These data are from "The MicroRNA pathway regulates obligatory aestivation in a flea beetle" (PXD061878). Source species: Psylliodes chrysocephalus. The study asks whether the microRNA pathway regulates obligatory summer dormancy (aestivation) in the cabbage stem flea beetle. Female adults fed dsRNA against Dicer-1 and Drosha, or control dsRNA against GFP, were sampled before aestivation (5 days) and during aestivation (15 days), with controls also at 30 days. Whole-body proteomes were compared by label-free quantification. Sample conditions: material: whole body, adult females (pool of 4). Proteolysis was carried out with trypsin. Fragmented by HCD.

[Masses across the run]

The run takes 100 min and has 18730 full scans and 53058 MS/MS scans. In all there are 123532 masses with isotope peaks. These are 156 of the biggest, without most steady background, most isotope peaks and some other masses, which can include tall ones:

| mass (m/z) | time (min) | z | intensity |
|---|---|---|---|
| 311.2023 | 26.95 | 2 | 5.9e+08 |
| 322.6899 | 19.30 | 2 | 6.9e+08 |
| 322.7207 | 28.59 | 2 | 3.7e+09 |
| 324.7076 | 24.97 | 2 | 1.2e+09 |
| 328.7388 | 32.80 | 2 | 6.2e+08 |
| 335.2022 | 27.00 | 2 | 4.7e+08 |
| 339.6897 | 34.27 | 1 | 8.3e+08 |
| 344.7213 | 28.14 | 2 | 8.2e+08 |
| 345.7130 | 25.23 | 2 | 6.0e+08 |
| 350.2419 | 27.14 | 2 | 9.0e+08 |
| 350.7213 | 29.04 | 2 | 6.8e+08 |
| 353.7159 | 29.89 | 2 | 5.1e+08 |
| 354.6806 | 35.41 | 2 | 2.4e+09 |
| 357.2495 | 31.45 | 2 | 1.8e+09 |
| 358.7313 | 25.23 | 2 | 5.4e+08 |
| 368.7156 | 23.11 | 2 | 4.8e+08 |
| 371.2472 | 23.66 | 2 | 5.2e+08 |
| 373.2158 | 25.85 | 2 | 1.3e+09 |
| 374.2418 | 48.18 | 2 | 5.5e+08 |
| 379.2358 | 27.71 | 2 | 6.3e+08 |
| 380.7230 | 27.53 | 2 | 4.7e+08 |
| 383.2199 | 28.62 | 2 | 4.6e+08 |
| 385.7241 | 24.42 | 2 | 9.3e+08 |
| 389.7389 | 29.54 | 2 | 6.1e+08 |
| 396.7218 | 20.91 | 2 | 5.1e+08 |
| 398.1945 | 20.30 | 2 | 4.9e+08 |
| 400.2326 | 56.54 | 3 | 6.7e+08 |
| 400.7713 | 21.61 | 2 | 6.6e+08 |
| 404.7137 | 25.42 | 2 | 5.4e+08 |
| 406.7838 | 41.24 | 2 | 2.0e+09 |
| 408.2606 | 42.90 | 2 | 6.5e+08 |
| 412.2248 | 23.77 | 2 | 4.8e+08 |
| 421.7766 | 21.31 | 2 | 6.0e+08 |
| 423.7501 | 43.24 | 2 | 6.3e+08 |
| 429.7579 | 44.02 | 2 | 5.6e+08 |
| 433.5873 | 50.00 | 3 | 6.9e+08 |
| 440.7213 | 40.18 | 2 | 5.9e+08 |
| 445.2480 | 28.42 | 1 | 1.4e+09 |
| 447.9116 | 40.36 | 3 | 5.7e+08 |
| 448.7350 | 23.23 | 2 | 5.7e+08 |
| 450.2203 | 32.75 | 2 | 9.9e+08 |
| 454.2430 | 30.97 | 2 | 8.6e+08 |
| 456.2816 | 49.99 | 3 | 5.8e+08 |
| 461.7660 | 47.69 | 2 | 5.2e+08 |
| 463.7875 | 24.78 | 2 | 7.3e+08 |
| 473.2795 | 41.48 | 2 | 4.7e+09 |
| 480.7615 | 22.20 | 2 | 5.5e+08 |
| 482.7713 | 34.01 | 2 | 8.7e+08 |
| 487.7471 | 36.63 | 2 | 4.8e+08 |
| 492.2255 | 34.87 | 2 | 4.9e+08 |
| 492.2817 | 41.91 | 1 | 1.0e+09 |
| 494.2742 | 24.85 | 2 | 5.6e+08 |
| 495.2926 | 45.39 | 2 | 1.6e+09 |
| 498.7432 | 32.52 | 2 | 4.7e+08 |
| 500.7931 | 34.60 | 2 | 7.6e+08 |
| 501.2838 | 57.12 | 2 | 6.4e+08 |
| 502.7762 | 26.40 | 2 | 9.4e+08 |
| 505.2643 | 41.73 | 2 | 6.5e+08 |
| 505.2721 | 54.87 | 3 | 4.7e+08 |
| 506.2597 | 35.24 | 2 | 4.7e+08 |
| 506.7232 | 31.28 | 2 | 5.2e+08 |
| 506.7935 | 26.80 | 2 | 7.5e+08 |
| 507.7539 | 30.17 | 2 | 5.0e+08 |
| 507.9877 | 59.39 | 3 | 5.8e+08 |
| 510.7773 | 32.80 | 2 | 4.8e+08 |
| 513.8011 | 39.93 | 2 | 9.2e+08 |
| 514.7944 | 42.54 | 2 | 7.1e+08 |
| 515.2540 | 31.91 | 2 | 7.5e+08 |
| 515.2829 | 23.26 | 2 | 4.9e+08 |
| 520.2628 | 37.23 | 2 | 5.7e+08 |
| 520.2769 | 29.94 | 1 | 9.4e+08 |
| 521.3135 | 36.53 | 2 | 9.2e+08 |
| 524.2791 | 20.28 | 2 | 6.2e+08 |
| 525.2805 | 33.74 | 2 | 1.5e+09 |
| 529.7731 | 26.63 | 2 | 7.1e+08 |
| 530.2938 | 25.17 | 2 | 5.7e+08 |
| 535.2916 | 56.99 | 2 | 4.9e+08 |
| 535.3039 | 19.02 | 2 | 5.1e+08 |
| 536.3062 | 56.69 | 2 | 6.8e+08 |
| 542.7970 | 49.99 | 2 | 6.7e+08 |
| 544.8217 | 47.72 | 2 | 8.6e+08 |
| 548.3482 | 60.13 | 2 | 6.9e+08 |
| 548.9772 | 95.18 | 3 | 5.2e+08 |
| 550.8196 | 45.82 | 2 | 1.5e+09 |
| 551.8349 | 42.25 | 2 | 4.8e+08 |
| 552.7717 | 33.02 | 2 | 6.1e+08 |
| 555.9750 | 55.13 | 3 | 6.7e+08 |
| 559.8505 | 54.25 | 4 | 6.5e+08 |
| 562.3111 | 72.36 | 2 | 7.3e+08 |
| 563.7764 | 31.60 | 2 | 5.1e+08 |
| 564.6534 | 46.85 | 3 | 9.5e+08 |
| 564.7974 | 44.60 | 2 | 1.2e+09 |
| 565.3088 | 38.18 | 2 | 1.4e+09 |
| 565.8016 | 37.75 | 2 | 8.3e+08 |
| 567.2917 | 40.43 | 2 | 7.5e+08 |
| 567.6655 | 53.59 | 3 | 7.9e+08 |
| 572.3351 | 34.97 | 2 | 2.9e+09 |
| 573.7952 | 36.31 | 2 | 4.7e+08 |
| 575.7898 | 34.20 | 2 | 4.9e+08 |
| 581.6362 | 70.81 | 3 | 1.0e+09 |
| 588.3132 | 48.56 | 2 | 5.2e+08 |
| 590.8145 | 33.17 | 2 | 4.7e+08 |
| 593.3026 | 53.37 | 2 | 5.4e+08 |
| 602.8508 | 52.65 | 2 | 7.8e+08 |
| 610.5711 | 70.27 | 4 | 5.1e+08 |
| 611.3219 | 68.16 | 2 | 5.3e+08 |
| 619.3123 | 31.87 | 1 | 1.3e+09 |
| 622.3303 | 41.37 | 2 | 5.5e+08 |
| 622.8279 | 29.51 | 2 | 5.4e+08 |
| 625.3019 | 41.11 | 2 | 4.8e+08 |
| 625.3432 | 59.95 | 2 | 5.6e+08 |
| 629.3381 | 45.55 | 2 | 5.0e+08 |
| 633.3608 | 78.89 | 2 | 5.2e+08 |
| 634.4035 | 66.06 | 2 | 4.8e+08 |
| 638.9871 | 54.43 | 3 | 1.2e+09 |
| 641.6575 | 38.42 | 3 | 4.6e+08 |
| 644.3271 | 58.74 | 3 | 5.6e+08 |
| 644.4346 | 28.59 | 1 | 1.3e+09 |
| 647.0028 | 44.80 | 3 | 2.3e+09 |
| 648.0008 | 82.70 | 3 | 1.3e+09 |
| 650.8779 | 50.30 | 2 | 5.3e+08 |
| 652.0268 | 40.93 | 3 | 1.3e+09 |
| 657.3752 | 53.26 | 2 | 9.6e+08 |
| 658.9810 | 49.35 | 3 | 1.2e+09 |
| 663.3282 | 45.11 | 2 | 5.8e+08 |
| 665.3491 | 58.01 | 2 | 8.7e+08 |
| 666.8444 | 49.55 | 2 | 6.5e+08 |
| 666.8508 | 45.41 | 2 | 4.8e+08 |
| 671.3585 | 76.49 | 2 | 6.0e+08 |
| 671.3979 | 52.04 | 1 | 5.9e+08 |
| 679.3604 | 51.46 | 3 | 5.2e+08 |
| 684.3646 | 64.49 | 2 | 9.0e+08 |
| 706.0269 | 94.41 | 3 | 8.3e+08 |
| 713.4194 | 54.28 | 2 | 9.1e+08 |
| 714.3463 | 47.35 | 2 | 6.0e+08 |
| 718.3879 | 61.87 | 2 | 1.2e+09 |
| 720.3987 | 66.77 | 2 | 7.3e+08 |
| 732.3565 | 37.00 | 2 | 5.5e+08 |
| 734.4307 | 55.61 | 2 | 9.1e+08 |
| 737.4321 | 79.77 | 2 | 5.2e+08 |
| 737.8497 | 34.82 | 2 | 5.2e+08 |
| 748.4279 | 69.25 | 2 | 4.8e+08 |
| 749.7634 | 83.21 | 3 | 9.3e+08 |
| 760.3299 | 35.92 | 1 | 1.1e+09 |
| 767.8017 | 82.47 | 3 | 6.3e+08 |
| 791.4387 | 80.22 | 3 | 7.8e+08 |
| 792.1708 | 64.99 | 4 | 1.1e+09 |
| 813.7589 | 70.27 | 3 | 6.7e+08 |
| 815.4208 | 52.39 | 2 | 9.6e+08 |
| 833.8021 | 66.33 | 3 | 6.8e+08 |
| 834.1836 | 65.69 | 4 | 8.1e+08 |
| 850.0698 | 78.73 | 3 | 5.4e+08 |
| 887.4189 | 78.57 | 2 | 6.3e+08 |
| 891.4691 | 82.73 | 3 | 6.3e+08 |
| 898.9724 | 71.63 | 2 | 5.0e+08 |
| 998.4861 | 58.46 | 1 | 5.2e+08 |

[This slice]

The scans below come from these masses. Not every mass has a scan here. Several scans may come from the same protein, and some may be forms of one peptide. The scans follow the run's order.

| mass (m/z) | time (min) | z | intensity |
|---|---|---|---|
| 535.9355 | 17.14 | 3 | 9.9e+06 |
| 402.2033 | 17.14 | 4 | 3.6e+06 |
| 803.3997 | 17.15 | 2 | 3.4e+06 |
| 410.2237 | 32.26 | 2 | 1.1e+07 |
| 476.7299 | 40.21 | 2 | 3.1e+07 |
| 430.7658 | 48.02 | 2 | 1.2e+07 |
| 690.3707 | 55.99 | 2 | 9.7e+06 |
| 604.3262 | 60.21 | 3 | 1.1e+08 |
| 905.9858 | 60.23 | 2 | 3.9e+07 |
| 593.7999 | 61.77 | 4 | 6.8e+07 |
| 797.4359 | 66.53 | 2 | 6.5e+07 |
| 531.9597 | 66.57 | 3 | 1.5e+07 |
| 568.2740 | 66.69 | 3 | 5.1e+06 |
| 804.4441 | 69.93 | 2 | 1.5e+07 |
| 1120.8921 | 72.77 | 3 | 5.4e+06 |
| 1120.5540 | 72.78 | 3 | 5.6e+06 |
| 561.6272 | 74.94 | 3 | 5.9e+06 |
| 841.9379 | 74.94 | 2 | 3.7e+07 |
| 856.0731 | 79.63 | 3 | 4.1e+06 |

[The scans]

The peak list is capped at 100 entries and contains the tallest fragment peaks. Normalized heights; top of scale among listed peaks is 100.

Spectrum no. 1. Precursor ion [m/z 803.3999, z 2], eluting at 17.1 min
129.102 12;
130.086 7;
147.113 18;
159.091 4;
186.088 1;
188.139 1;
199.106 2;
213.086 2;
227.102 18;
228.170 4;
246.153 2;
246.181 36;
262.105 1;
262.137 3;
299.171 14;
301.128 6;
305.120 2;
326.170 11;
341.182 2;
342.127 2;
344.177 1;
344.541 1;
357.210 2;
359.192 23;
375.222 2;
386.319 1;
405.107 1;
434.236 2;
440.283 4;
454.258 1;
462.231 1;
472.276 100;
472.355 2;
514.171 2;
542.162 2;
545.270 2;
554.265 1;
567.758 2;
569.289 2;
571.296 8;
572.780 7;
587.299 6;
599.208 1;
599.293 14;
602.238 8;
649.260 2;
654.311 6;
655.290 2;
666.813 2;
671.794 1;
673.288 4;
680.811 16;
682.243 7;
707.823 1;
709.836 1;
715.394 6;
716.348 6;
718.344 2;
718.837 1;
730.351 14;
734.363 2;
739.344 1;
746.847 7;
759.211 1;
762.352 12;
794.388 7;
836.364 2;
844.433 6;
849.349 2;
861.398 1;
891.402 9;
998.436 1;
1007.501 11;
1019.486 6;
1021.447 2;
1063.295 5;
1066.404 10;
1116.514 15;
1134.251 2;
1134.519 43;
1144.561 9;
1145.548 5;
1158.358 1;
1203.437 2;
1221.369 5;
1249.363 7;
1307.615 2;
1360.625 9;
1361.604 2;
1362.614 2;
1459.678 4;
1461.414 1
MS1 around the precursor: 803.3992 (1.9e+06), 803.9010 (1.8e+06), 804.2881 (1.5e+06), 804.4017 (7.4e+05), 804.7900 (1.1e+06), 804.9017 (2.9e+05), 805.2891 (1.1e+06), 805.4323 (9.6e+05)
Candidate: IGQYHYEKDPEVK
Estimated confidence: confident
Peaks accounted for: y1-H2O = 129.102 | y1-NH3 = 130.086 | y1 = 147.113 | int GQ = 186.088 | int PE-CO = 199.106 | int DP = 213.086 | int PE = 227.102 | y2-H2O = 228.170 | y2 = 246.181 | b3 = 299.171 | int YH = 301.128 | int PEV = 326.170 | int KDP = 341.182 | int DPE = 342.127 | y3-H2O = 357.210 | y3 = 375.222 | a4 = 434.236 | y4-H2O = 454.258 | b4 = 462.231 | y4 = 472.276 | b9^2 = 567.758 | y5-H2O = 569.289 | a5 = 571.296 | y9^2 = 572.780 | y5 = 587.299 | b5 = 599.293 | y10^2 = 654.311 | b11-H2O^2 = 671.794 | b11^2 = 680.811 | y11-NH3^2 = 709.836 | y6 = 715.394 | y11^2 = 718.344 | b12^2 = 730.351 | a6 = 734.363 | y12^2 = 746.847 | b6 = 762.352 | parent-H2O^2 = 794.388 | y7 = 844.433 | b7 = 891.402 | y8 = 1007.501 | b8 = 1019.486 | b9-H2O = 1116.514 | b9 = 1134.519 | y9 = 1144.561 | y10 = 1307.615 | b11 = 1360.625 | b12 = 1459.678

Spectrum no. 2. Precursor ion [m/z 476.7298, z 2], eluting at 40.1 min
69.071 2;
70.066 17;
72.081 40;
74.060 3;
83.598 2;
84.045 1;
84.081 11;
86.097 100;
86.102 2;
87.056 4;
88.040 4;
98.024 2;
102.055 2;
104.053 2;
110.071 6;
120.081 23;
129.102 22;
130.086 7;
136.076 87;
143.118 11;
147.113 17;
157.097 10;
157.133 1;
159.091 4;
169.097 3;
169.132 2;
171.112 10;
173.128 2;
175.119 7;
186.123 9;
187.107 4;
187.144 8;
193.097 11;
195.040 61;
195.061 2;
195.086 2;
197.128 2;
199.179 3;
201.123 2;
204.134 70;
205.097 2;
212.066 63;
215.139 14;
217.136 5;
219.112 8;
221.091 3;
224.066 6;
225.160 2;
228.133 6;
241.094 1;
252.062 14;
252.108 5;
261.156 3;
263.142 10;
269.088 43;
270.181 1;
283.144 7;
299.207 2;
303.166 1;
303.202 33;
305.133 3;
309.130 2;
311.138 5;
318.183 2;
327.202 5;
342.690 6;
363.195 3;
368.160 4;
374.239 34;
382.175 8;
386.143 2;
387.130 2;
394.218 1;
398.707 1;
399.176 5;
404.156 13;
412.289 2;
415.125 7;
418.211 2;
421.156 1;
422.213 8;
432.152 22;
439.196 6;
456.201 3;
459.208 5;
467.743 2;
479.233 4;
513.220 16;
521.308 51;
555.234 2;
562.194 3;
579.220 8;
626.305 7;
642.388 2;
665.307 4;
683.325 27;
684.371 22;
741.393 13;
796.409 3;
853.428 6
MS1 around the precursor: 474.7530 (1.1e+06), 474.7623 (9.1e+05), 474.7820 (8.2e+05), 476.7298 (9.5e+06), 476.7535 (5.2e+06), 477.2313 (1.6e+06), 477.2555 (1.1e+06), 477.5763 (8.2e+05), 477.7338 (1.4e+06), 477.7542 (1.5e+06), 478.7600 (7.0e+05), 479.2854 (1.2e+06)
Candidate: N(-nh3)NGYFAVGK
Estimated confidence: tentative
Alternative assignments: NN(-nh3)GYFAVGK [doubtful]
These differ only in where the modification sits.
Fragments explained for the leading candidate: immonium V = 72.081 | immonium K-NH3 = 84.081 | immonium N = 87.056 | immonium F = 120.081 | y1-H2O = 129.102 | y1-NH3 = 130.086 | immonium Y = 136.076 | int AV-CO = 143.118 | y1 = 147.113 | int VG = 157.097 | int AV = 171.112 | y2-H2O = 186.123 | y2-NH3 = 187.107 | int GY-CO = 193.097 | b2-NH3 = 195.040 | y2 = 204.134 | b2 = 212.066 | int FA = 219.112 | int GY = 221.091 | int AVG = 228.133 | a3 = 241.094 | b3-NH3 = 252.062 | y5^2 = 261.156 | b3 = 269.088 | int YF-CO = 283.144 | y3 = 303.202 | int YF = 311.138 | int FAV = 318.183 | y6^2 = 342.690 | int GYF = 368.160 | y4 = 374.239 | int YFA = 382.175 | a4 = 404.156 | b4-NH3 = 415.125 | b4 = 432.152 | int GYFA = 439.196 | y5 = 521.308 | b5-NH3 = 562.194 | b5 = 579.220 | y6 = 684.371 | y7 = 741.393

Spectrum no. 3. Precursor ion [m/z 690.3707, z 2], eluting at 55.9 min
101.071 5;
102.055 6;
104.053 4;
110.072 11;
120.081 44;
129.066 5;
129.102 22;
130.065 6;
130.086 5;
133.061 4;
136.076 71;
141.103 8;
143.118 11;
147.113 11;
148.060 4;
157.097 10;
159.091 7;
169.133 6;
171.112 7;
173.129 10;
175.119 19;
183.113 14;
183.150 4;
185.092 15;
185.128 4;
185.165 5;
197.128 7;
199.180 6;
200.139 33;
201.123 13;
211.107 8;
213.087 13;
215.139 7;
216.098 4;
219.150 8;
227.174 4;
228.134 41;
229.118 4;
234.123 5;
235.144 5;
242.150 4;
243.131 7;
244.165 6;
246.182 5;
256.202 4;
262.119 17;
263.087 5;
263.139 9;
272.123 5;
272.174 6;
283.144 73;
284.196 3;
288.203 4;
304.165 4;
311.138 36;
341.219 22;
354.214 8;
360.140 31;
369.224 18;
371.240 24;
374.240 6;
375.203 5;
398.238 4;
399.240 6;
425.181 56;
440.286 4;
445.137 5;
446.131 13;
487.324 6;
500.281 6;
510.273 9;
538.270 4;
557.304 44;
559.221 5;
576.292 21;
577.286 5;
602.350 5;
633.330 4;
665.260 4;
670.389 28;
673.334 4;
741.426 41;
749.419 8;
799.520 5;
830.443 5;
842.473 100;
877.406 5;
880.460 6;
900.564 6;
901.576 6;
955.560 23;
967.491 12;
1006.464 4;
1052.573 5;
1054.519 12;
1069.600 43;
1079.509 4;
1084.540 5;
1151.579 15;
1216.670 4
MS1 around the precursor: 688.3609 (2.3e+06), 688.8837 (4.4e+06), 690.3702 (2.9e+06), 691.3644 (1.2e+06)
Candidate: YFNITALGEPVR
Estimated confidence: confident
Peaks accounted for: immonium E = 102.055 | immonium F = 120.081 | immonium Y = 136.076 | int LG-CO = 143.118 | int PV-CO = 169.133 | int LG = 171.112 | y1 = 175.119 | int AL = 185.128 | int PV = 197.128 | int NI-CO = 200.139 | int IT = 215.139 | int NI = 228.134 | int FN-CO = 234.123 | int ALG = 242.150 | int FN = 262.119 | a2 = 283.144 | b2 = 311.138 | y3-NH3 = 354.214 | y3 = 371.240 | int FNI = 375.203 | b3 = 425.181 | y4 = 500.281 | a4 = 510.273 | b4 = 538.270 | y5 = 557.304 | y6 = 670.389 | y7 = 741.426 | y8 = 842.473 | b8 = 880.460 | y9 = 955.560 | y10-NH3 = 1052.573 | y10 = 1069.600 | y11 = 1216.670

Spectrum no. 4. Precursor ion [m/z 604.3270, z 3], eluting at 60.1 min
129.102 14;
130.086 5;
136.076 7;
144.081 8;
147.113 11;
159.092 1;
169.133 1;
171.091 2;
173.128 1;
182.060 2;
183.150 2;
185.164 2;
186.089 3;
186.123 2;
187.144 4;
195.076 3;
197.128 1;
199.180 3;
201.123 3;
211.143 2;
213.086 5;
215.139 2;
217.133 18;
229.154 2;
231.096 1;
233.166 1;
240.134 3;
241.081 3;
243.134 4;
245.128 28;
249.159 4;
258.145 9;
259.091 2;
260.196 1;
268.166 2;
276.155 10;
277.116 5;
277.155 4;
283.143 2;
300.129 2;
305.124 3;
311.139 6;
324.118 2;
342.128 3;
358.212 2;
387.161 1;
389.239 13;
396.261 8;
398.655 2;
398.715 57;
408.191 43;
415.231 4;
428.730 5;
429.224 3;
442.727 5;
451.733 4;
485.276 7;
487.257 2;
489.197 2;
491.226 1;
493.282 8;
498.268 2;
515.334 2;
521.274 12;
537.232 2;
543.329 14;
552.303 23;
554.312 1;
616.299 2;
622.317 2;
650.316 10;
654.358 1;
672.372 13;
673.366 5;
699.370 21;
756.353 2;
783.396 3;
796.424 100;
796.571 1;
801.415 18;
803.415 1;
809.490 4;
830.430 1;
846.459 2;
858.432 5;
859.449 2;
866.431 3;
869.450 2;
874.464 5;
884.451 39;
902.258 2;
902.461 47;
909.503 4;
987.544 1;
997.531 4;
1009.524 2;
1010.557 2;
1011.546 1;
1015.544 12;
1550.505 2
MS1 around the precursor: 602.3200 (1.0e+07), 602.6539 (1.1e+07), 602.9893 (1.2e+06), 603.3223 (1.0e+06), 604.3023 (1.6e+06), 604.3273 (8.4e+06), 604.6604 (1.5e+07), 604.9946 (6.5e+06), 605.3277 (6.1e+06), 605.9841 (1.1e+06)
Candidate: KGPLFEETLPFYIEK
Estimated confidence: confident
Peaks accounted for: y1-H2O = 129.102 | y1-NH3 = 130.086 | immonium Y = 136.076 | y1 = 147.113 | int PL-CO = 183.150 | b2 = 186.123 | int TL-CO = 187.144 | int TL-H2O = 197.128 | int PL = 211.143 | int ET-H2O = 213.086 | int TL = 215.139 | int PF-CO = 217.133 | int ET = 231.096 | int EE-H2O = 241.081 | int IE = 243.134 | int PF = 245.128 | int YI-CO = 249.159 | y2-H2O = 258.145 | int EE = 259.091 | int GPL = 268.166 | y2 = 276.155 | int FE = 277.116 | int YI = 277.155 | int FY-CO = 283.143 | int FY = 311.139 | int PLF = 358.212 | y3 = 389.239 | b4 = 396.261 | y6^2 = 398.715 | int PFY = 408.191 | int GPLF = 415.231 | b8-H2O^2 = 442.727 | b8^2 = 451.733 | int PLFE = 487.257 | a5 = 515.334 | int LPFY = 521.274 | b5 = 543.329 | y4 = 552.303 | int PLFEE = 616.299 | int PFYIE = 650.316 | b6-H2O = 654.358 | b6 = 672.372 | y5 = 699.370 | y6 = 796.424 | b7 = 801.415 | a8 = 874.464 | b8-H2O = 884.451 | b8 = 902.461 | y7 = 909.503 | a9 = 987.544 | b9-H2O = 997.531 | y8 = 1010.557 | b9 = 1015.544

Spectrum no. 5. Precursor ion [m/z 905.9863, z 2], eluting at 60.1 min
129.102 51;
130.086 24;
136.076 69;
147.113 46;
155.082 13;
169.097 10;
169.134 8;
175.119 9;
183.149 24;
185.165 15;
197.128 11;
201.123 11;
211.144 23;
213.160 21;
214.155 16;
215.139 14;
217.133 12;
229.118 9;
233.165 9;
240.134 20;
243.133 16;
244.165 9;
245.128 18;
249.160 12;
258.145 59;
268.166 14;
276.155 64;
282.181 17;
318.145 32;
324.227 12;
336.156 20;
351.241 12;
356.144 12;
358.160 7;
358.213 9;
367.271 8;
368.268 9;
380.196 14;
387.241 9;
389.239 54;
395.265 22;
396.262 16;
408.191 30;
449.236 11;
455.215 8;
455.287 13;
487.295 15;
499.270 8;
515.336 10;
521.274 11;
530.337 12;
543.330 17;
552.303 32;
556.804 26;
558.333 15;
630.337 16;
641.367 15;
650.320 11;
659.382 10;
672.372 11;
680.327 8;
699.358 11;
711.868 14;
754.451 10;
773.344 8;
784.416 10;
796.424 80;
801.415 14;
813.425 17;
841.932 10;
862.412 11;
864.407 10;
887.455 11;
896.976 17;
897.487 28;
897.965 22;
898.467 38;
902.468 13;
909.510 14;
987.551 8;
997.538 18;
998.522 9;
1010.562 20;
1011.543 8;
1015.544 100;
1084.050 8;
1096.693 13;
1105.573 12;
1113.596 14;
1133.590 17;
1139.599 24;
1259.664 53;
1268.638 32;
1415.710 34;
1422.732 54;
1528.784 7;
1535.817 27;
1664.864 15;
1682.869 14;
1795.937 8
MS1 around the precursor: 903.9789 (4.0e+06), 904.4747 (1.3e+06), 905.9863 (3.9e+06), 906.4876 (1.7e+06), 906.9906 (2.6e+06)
The same neutral mass as scan 4, at another charge and at about the same time. Recurring here: scan 4's b9, y1, y2, y3, y4, y6, y7 and y8.
Candidate: KGPLFEETLPFYIEK
Estimated confidence: confident
Peaks accounted for: y1-H2O = 129.102 | y1-NH3 = 130.086 | immonium Y = 136.076 | y1 = 147.113 | int GP = 155.082 | b2-NH3 = 169.097 | int PL-CO = 183.149 | int TL-H2O = 197.128 | int PL = 211.144 | int TL = 215.139 | int PF-CO = 217.133 | int IE = 243.133 | int PF = 245.128 | y2-H2O = 258.145 | int GPL = 268.166 | y2 = 276.155 | int PLF = 358.213 | a4 = 368.268 | y3 = 389.239 | b4 = 396.262 | int PFY = 408.191 | b9-H2O^2 = 499.270 | a5 = 515.336 | int LPFY = 521.274 | b5 = 543.330 | y4 = 552.303 | b10^2 = 556.804 | b11^2 = 630.337 | int PFYIE = 650.320 | b6 = 672.372 | b12^2 = 711.868 | y6 = 796.424 | b7 = 801.415 | y13^2 = 813.425 | y14^2 = 841.932 | parent-H2O^2 = 896.976 | b8 = 902.468 | y7 = 909.510 | a9 = 987.551 | b9-H2O = 997.538 | b9-NH3 = 998.522 | y8 = 1010.562 | b9 = 1015.544 | y9 = 1139.599 | b11 = 1259.664 | y10 = 1268.638 | y11 = 1415.710 | b12 = 1422.732 | y12 = 1528.784 | b13 = 1535.817 | b14 = 1664.864 | y14 = 1682.869

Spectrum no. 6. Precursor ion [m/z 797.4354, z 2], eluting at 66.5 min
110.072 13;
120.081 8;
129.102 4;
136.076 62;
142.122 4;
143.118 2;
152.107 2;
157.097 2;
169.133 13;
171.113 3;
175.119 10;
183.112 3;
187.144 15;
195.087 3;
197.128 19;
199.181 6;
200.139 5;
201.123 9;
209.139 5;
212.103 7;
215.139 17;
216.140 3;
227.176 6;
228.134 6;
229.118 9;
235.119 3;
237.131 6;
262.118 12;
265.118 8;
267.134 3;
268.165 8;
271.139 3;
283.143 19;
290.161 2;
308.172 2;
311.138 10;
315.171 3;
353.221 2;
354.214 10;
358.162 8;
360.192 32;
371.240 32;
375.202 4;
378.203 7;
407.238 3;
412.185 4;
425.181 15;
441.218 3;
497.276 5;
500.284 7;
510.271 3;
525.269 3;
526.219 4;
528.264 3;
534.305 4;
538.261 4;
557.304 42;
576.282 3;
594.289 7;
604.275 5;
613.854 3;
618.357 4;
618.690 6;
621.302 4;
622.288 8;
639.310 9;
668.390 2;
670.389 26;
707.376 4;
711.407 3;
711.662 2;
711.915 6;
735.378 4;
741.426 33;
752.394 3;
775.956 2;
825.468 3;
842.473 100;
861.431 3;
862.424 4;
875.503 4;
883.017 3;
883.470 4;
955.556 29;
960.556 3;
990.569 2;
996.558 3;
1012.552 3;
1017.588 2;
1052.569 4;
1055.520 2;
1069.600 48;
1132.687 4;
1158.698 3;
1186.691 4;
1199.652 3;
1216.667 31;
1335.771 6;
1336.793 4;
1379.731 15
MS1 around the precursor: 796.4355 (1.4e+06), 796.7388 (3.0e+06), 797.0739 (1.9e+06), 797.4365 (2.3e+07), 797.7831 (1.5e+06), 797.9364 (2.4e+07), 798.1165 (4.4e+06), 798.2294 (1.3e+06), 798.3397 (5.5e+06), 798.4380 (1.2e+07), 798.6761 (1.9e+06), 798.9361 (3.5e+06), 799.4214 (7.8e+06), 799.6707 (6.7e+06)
Relative to scan 3, this peptide measures about 214.13 Da heavier. Recurring here: that scan's y4, y5, y6, y7, y8, y9, y10 and y11. Moved by the same mass: scan 3's b2 to 525.269 (b4 here), b3 to 639.310 (b5 here), b4 to 752.394 (b6 here).
Candidate: LTYFNITALGEPVR
Estimated confidence: confident
Peaks accounted for: immonium F = 120.081 | immonium Y = 136.076 | int LG-CO = 143.118 | int LG = 171.113 | y1 = 175.119 | a2 = 187.144 | b2-H2O = 197.128 | int NI-CO = 200.139 | b2 = 215.139 | int NI = 228.134 | int FN = 262.118 | int TY = 265.118 | int YF-CO = 283.143 | int YF = 311.138 | y3-NH3 = 354.214 | b3-H2O = 360.192 | y3 = 371.240 | int FNI = 375.202 | b3 = 378.203 | int TYF = 412.185 | int YFN = 425.181 | a4 = 497.276 | y4 = 500.284 | b4 = 525.269 | y5 = 557.304 | b5-H2O = 621.302 | b5-NH3 = 622.288 | b5 = 639.310 | y6 = 670.389 | b6-NH3 = 735.378 | y7 = 741.426 | b6 = 752.394 | y8 = 842.473 | y9 = 955.556 | y10-NH3 = 1052.569 | y10 = 1069.600 | y11-NH3 = 1199.652 | y11 = 1216.667 | y12 = 1379.731

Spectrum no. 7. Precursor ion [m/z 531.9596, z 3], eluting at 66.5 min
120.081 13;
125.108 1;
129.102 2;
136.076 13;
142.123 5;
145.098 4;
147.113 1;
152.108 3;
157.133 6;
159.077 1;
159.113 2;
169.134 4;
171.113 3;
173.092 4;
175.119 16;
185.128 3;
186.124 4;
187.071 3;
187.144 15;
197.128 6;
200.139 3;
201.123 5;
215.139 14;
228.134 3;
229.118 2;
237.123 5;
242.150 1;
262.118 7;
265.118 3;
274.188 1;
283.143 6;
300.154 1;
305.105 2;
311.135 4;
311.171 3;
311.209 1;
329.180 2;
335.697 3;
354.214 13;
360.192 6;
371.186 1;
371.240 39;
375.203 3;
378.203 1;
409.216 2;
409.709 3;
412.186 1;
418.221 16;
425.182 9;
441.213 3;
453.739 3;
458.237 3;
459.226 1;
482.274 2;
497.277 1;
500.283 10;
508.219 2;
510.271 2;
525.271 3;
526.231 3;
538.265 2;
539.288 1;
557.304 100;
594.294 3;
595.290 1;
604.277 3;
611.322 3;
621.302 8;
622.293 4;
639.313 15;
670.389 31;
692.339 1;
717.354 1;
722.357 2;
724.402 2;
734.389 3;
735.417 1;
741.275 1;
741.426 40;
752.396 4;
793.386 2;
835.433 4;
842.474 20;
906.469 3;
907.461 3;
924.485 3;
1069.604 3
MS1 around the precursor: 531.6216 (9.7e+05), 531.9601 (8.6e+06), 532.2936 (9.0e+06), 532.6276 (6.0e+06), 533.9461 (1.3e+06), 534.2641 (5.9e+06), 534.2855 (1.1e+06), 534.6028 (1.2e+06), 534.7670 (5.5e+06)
Same neutral mass as scan 6, in a different charge state and at about the same time. Recurring here: that scan's y1, y3, y4, y5, y6, y7, y8 and y10.
Candidate: LTYFNITALGEPVR
Estimated confidence: confident
Peaks accounted for: immonium F = 120.081 | immonium Y = 136.076 | int TA-CO = 145.098 | int AL-CO = 157.133 | int GE-CO = 159.077 | int LG = 171.113 | int TA = 173.092 | y1 = 175.119 | int AL = 185.128 | y3^2 = 186.124 | int GE = 187.071 | a2 = 187.144 | b2-H2O = 197.128 | int NI-CO = 200.139 | b2 = 215.139 | int NI = 228.134 | int TY-CO = 237.123 | int ALG = 242.150 | int FN = 262.118 | int TY = 265.118 | y2 = 274.188 | int LGE = 300.154 | int NIT-H2O = 311.171 | int NIT = 329.180 | y6^2 = 335.697 | y3-NH3 = 354.214 | b3-H2O = 360.192 | y3 = 371.240 | int FNI = 375.203 | b3 = 378.203 | int TYF = 412.186 | int YFN = 425.182 | y4-H2O = 482.274 | a4 = 497.277 | y4 = 500.283 | b4 = 525.271 | int TYFN = 526.231 | int YFNI = 538.265 | y5 = 557.304 | a5 = 611.322 | b5-H2O = 621.302 | b5-NH3 = 622.293 | b5 = 639.313 | y6 = 670.389 | y7-NH3 = 724.402 | b6-H2O = 734.389 | y7 = 741.426 | b6 = 752.396 | b7-H2O = 835.433 | y8 = 842.474 | b8-H2O = 906.469 | b8-NH3 = 907.461 | b8 = 924.485 | y10 = 1069.604

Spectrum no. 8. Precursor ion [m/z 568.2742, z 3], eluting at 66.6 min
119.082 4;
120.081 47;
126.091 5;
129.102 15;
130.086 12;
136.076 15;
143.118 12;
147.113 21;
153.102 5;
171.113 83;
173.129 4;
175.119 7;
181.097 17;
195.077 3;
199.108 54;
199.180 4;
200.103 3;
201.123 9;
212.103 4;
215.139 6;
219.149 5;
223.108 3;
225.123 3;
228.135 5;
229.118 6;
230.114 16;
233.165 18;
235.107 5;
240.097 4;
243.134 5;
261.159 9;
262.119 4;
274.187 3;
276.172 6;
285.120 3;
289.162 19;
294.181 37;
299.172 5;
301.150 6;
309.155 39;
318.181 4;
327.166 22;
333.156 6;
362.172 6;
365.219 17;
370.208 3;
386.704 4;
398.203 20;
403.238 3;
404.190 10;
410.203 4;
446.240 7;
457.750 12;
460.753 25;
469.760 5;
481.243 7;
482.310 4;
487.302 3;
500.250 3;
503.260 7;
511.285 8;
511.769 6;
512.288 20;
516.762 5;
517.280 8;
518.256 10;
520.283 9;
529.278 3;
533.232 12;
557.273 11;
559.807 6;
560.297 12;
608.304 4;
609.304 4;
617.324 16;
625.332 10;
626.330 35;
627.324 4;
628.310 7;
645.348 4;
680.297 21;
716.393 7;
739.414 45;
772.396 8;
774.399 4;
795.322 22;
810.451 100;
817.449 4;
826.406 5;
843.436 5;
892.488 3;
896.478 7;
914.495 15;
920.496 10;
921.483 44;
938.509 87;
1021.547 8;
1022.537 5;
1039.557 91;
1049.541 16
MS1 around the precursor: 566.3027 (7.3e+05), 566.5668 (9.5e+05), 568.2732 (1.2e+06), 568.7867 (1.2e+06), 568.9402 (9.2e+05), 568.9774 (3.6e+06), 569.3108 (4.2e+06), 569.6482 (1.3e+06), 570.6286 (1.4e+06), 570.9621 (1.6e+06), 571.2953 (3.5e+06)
Candidate: FILSYGNIDFEDNR
Estimated confidence: fairly confident
Peaks accounted for: immonium F = 120.081 | immonium Y = 136.076 | y1 = 175.119 | a2 = 233.165 | b2 = 261.159 | y2 = 289.162 | y3 = 404.190 | y4 = 533.232 | y5 = 680.297 | y6 = 795.322

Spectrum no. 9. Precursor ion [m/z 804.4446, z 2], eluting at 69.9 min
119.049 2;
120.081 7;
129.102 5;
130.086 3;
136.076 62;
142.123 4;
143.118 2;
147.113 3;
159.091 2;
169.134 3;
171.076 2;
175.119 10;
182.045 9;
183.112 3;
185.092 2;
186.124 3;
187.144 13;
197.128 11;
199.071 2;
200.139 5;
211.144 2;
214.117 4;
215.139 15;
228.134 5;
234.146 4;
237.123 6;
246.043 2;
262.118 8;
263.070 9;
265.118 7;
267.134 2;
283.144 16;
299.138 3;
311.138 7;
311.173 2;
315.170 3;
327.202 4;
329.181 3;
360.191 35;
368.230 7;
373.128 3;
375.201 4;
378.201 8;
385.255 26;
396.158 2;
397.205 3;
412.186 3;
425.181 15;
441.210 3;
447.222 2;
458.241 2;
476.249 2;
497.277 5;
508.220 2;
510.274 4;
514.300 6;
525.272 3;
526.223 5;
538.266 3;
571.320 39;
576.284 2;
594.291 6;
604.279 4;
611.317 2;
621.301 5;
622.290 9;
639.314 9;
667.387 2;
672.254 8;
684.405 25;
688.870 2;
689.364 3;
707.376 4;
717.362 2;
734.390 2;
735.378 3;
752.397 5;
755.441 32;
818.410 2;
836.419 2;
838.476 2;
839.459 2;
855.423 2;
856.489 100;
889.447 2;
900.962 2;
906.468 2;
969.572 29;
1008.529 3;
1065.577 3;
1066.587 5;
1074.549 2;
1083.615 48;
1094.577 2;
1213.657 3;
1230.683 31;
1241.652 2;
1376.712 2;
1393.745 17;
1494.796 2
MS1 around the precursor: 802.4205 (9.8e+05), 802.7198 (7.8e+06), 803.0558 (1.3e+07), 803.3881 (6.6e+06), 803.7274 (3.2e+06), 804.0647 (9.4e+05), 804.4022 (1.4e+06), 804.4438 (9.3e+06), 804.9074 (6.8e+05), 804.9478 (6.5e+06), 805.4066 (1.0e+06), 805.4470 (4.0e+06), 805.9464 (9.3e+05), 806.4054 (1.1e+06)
Candidate: LTYFNITALGEPVR(me)
Estimated confidence: doubtful
Alternative assignments: LTYFNITALGE(me)PVR [doubtful]
These differ only in where the modification sits.
Fragments explained for the leading candidate: immonium F = 120.081 | immonium Y = 136.076 | a2 = 187.144 | b2-H2O = 197.128 | int NI-CO = 200.139 | b2 = 215.139 | int NI = 228.134 | int TY-CO = 237.123 | int FN = 262.118 | int TY = 265.118 | int YF-CO = 283.144 | int YF = 311.138 | int NIT-H2O = 311.173 | int NIT = 329.181 | b3-H2O = 360.191 | y3-NH3 = 368.230 | int FNI = 375.201 | b3 = 378.201 | y3 = 385.255 | int LGEP = 397.205 | int TYF = 412.186 | int YFN = 425.181 | int FNIT = 476.249 | y4-NH3 = 497.277 | y4 = 514.300 | b4 = 525.272 | int YFNI = 538.266 | y5 = 571.320 | a5 = 611.317 | b5-H2O = 621.301 | b5-NH3 = 622.290 | b5 = 639.314 | y6 = 684.405 | y12-NH3^2 = 688.870 | b6-H2O = 734.390 | b6-NH3 = 735.378 | b6 = 752.397 | y7 = 755.441 | b7-NH3 = 836.419 | y8-H2O = 838.476 | y8-NH3 = 839.459 | y8 = 856.489 | b8-H2O = 906.468 | y9 = 969.572 | y10-NH3 = 1066.587 | y10 = 1083.615 | y11-NH3 = 1213.657 | y11 = 1230.683 | y12-NH3 = 1376.712 | y12 = 1393.745 | y13 = 1494.796

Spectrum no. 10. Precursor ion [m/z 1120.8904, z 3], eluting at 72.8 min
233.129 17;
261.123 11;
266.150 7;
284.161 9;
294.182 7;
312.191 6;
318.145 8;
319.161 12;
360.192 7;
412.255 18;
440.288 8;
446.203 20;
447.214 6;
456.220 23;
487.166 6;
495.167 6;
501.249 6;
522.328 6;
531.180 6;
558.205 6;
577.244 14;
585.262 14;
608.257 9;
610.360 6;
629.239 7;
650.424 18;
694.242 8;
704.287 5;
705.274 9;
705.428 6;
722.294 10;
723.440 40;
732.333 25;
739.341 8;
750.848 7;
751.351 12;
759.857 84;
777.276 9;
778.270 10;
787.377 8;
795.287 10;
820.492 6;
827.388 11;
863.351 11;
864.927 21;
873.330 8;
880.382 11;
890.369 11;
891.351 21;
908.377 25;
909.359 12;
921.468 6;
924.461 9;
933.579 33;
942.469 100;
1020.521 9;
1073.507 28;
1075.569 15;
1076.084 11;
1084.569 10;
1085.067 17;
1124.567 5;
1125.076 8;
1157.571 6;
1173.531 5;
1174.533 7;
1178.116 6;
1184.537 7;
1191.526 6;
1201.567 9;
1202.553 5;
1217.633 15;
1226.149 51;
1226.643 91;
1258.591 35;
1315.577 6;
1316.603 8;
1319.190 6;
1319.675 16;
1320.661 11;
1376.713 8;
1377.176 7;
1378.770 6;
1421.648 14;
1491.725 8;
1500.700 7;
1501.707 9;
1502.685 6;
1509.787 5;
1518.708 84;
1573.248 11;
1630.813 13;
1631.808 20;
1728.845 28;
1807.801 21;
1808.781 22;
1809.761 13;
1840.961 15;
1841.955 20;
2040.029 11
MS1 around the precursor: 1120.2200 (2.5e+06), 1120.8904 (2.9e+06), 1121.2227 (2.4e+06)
Candidate: ITYDDNWPSVKPTLPLPYGQMPIFEHDGK at M+2
Estimated confidence: confident
Peaks accounted for: int PY-CO = 233.129 | int PY = 261.123 | int PSV-H2O = 266.150 | int PSV = 284.161 | int PTL-H2O = 294.182 | int PTL = 312.191 | int PYG = 318.145 | y3 = 319.161 | b3-H2O = 360.192 | int PSVK = 412.255 | int KPTL = 440.288 | int PYGQ = 446.203 | y4 = 456.220 | int PTLPL = 522.328 | int DDNW = 531.180 | int PYGQM = 577.244 | y5 = 585.262 | b5 = 608.257 | int PSVKPT = 610.360 | b6-H2O = 704.287 | b6-NH3 = 705.274 | b6 = 722.294 | y6 = 732.333 | int PIFEHD = 739.341 | b13-NH3^2 = 750.848 | y13-NH3^2 = 751.351 | y13^2 = 759.857 | y15^2 = 864.927 | a7 = 880.382 | b7-H2O = 890.369 | b7-NH3 = 891.351 | b7 = 908.377 | y16^2 = 921.468 | y8-H2O = 924.461 | y8 = 942.469 | y18^2 = 1020.521 | y9 = 1073.507 | y19-H2O^2 = 1075.569 | y19^2 = 1084.569 | y19^2 13C = 1085.067 | b10-H2O = 1173.531 | b10-H2O 13C = 1174.533 | y10-NH3 = 1184.537 | b10 = 1191.526 | y10 = 1201.567 | y22-NH3^2 = 1217.633 | y22^2 = 1226.149 | y22^2 13C = 1226.643 | y11 = 1258.591 | y23^2 = 1319.190 | y12 = 1421.648 | b13-NH3 = 1500.700 | b13-NH3 13C = 1501.707 | y13 = 1518.708 | b14 = 1630.813 | y14 = 1631.808 | y15 = 1728.845 | b16 = 1840.961 | b16 13C = 1841.955 | y18 = 2040.029

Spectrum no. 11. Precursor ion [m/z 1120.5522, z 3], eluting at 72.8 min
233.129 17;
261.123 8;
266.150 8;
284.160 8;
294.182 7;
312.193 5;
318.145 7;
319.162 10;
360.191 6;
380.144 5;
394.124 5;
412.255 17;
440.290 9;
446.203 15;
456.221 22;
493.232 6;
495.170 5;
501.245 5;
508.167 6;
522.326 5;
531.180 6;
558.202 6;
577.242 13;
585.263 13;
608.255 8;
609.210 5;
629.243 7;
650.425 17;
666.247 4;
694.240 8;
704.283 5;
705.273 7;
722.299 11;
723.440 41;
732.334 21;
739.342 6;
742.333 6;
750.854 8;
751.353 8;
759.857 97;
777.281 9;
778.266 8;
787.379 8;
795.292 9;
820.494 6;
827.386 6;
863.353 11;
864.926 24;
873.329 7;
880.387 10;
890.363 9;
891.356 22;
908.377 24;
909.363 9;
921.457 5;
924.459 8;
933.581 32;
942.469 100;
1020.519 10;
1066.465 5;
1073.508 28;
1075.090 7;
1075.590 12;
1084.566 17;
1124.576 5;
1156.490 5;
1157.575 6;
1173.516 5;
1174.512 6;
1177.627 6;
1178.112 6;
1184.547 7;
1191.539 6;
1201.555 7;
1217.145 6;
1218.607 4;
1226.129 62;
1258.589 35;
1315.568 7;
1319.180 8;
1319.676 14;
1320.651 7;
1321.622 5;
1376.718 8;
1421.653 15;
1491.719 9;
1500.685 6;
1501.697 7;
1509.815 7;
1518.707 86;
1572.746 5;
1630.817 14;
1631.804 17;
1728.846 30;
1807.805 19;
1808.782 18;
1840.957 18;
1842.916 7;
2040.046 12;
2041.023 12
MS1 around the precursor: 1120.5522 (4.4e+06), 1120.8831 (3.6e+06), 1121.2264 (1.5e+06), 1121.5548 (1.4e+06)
Candidate: ITYDDNWPSVKPTLPLPYGQMPIFEHDGK at M+1
Estimated confidence: fairly confident
Peaks accounted for: int PY-CO = 233.129 | int PY = 261.123 | int PSV-H2O = 266.150 | int PSV = 284.160 | int PTL-H2O = 294.182 | int PTL = 312.193 | int PYG = 318.145 | y3 = 319.162 | b3-H2O = 360.191 | int TYD = 380.144 | int YDD = 394.124 | int PSVK = 412.255 | int KPTL = 440.290 | int PYGQ = 446.203 | y4 = 456.221 | b4 = 493.232 | int TYDD = 495.170 | int YDDN = 508.167 | int PTLPL = 522.326 | int PYGQM = 577.242 | y5 = 585.263 | b5 = 608.255 | b6-H2O = 704.283 | b6-NH3 = 705.273 | b6 = 722.299 | y6 = 732.334 | int PIFEHD = 739.342 | b13-NH3^2 = 750.854 | y13-NH3^2 = 751.353 | y13^2 = 759.857 | y15^2 = 864.926 | a7 = 880.387 | b7-H2O = 890.363 | b7-NH3 = 891.356 | b7 = 908.377 | y16^2 = 921.457 | y8-H2O = 924.459 | y8 = 942.469 | y18^2 = 1020.519 | y9 = 1073.508 | y19^2 = 1084.566 | b10-H2O = 1173.516 | b10-NH3 = 1174.512 | y21^2 = 1177.627 | y10-NH3 = 1184.547 | b10 = 1191.539 | y10 = 1201.555 | y22-H2O^2 = 1217.145 | y22^2 = 1226.129 | y11 = 1258.589 | y23^2 = 1319.180 | y23^2 13C = 1319.676 | y12 = 1421.653 | b13-NH3 = 1500.685 | y13-NH3 = 1501.697 | y13 = 1518.707 | y27^2 = 1572.746 | b14 = 1630.817 | y14 = 1631.804 | y15 = 1728.846 | b16 = 1840.957 | y18 = 2040.046

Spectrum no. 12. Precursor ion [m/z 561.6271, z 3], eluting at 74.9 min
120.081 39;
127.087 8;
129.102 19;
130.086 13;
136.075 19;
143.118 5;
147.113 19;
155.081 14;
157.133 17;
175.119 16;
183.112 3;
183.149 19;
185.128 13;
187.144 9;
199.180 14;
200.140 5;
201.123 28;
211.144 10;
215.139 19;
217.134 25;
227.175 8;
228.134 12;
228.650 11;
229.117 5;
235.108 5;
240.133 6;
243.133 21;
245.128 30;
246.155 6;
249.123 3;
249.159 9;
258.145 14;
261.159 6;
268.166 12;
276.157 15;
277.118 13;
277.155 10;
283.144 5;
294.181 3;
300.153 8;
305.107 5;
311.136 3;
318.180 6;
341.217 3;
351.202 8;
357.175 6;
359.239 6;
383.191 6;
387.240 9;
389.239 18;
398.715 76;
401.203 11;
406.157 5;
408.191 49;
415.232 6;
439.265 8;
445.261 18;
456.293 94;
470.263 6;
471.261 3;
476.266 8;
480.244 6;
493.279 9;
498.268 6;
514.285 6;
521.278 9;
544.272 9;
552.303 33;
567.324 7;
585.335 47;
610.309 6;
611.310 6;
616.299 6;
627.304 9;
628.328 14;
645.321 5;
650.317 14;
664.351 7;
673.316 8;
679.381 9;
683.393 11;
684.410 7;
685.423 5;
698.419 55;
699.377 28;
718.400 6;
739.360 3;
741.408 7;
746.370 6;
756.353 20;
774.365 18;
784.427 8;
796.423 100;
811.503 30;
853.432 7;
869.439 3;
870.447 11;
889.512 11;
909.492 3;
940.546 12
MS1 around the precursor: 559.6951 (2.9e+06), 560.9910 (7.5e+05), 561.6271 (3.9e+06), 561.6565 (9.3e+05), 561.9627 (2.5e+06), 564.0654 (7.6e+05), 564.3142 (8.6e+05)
Against scan 5, the neutral mass is about 128.10 Da lighter. Recurring here: that scan's y1, y2, y3, y4 and y6. Shifted by that mass: scan 5's b4 to 268.166 (b3 here), b5 to 415.232 (b4 here), b6 to 544.272 (b5 here), b7 to 673.316 (b6 here), b8 to 774.365 (b7 here).
Candidate: GPLFEETLPFYIEK
Estimated confidence: confident
Peaks accounted for: immonium F = 120.081 | a2 = 127.087 | y1-H2O = 129.102 | y1-NH3 = 130.086 | immonium Y = 136.075 | y1 = 147.113 | b2 = 155.081 | y2-H2O = 258.145 | b3 = 268.166 | y2 = 276.157 | a4 = 387.240 | y3 = 389.239 | y6^2 = 398.715 | int FEE = 406.157 | int PFY = 408.191 | b4 = 415.232 | int LPFY = 521.278 | b5 = 544.272 | y4 = 552.303 | int PLFEE = 616.299 | a6 = 645.321 | int PFYIE = 650.317 | b6 = 673.316 | y5 = 699.377 | a7 = 746.370 | b7-H2O = 756.353 | b7 = 774.365 | y6 = 796.423 | b8-H2O = 869.439
Another precursor seems to contribute: LADTINLEIIEPLAR, charge 3, m/z 560.99; its peaks: y1 = 175.119 | b2 = 185.128 | y2 = 246.155 | b3 = 300.153 | y3 = 359.239 | b4 = 401.203 | y4 = 456.293 | b5 = 514.285 | y5 = 585.335 | b6 = 628.328 | y6 = 698.419 | b7 = 741.408 | y7 = 811.503 | y8 = 940.546

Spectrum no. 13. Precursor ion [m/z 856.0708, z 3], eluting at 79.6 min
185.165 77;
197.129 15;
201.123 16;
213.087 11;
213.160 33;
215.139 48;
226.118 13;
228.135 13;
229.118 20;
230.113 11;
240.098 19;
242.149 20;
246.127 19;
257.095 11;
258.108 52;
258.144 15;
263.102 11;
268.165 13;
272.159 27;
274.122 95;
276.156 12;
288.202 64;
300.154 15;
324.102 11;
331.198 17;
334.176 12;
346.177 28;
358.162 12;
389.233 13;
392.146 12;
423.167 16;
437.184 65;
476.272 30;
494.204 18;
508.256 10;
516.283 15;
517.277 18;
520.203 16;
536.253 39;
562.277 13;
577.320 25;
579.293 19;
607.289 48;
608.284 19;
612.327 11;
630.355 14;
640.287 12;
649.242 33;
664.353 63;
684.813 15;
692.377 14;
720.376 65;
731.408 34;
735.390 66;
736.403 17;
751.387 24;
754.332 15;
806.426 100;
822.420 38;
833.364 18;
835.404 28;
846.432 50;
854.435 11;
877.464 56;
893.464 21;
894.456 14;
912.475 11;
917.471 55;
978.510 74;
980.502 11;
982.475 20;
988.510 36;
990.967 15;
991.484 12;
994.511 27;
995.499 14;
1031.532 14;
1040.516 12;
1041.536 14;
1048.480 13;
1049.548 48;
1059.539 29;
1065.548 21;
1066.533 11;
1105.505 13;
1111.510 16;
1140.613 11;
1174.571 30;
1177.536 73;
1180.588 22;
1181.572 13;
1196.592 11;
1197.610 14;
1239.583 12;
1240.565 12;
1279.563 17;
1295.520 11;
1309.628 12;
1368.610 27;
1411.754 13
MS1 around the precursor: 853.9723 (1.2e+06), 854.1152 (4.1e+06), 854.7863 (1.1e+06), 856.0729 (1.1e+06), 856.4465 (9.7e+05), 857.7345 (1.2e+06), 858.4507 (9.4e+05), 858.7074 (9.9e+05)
Candidate: LVGSNDWENLEIDAAADTINDLR and a sodium ion in place of a proton (+21.982 Da), position not fixed by the fragments
Estimated confidence: fairly confident
Peaks accounted for: a2 = 185.165 | b2 = 213.160 | int DAA = 258.108 | y2 = 288.202 | int IDA = 300.154 | int EID = 358.162 | y4 = 517.277 | y5 = 630.355 | y6 = 731.408 | y15^2 = 822.420 | y7 = 846.432 | y8 = 917.471 | y9 = 988.510 | y17^2 = 990.967 | y10-H2O = 1041.536 | y18^2 = 1048.480 | y10 = 1059.539 | y19^2 = 1105.505 | y11 = 1174.571 | y21^2 = 1177.536 | b11 = 1279.563

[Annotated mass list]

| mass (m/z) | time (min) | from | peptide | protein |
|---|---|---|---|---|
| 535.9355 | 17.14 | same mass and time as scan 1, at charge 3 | IGQYHYEKDPEVK | glutathione transferase (A0A9P0G3H6) |
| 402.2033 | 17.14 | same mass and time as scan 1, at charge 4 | IGQYHYEKDPEVK | glutathione transferase (A0A9P0G3H6) |
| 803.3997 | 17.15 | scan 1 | IGQYHYEKDPEVK | glutathione transferase (A0A9P0G3H6) |
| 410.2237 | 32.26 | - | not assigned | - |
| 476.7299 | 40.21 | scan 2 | N(-nh3)NGYFAVGK (only a guess) | glutathione transferase (A0A9P0G3H6), if the peptide is right |
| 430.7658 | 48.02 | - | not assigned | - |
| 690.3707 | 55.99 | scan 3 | YFNITALGEPVR | glutathione transferase (A0A9P0G3H6) |
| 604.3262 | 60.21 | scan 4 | KGPLFEETLPFYIEK | glutathione transferase (A0A9P0G3H6) |
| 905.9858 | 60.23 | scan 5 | KGPLFEETLPFYIEK | glutathione transferase (A0A9P0G3H6) |
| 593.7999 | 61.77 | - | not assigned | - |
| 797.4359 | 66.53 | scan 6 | LTYFNITALGEPVR | glutathione transferase (A0A9P0G3H6) |
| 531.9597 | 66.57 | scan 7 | LTYFNITALGEPVR | glutathione transferase (A0A9P0G3H6) |
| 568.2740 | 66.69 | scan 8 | FILSYGNIDFEDNR | glutathione transferase (A0A9P0G3H6) |
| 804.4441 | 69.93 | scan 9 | LTYFNITALGEPVR(me) (only a guess) | glutathione transferase (A0A9P0G3H6), if the peptide is right |
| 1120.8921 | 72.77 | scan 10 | ITYDDNWPSVKPTLPLPYGQMPIFEHDGK at M+2 | glutathione transferase (A0A9P0G3H6) |
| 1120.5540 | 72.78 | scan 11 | ITYDDNWPSVKPTLPLPYGQMPIFEHDGK at M+1 | glutathione transferase (A0A9P0G3H6) |
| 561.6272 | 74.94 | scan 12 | GPLFEETLPFYIEK | glutathione transferase (A0A9P0G3H6) |
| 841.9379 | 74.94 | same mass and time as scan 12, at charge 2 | GPLFEETLPFYIEK | glutathione transferase (A0A9P0G3H6) |
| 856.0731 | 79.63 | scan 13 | LVGSNDWENLEIDAAADTINDLR + a sodium ion in place of a proton (+21.982 Da) (site open) | glutathione transferase (A0A9P0G3H6) |

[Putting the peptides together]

- Scans 1, 3, 4, 5, 6, 7, 8, 10, 11, 12 and 13: 8 peptides of glutathione transferase (PSYICH_LOCUS1989, A0A9P0G3H6). These scans cover residues 7-63, 81-103, 106-118 and 122-136 of its 207 residues. Scans 2 and 9 may belong here too.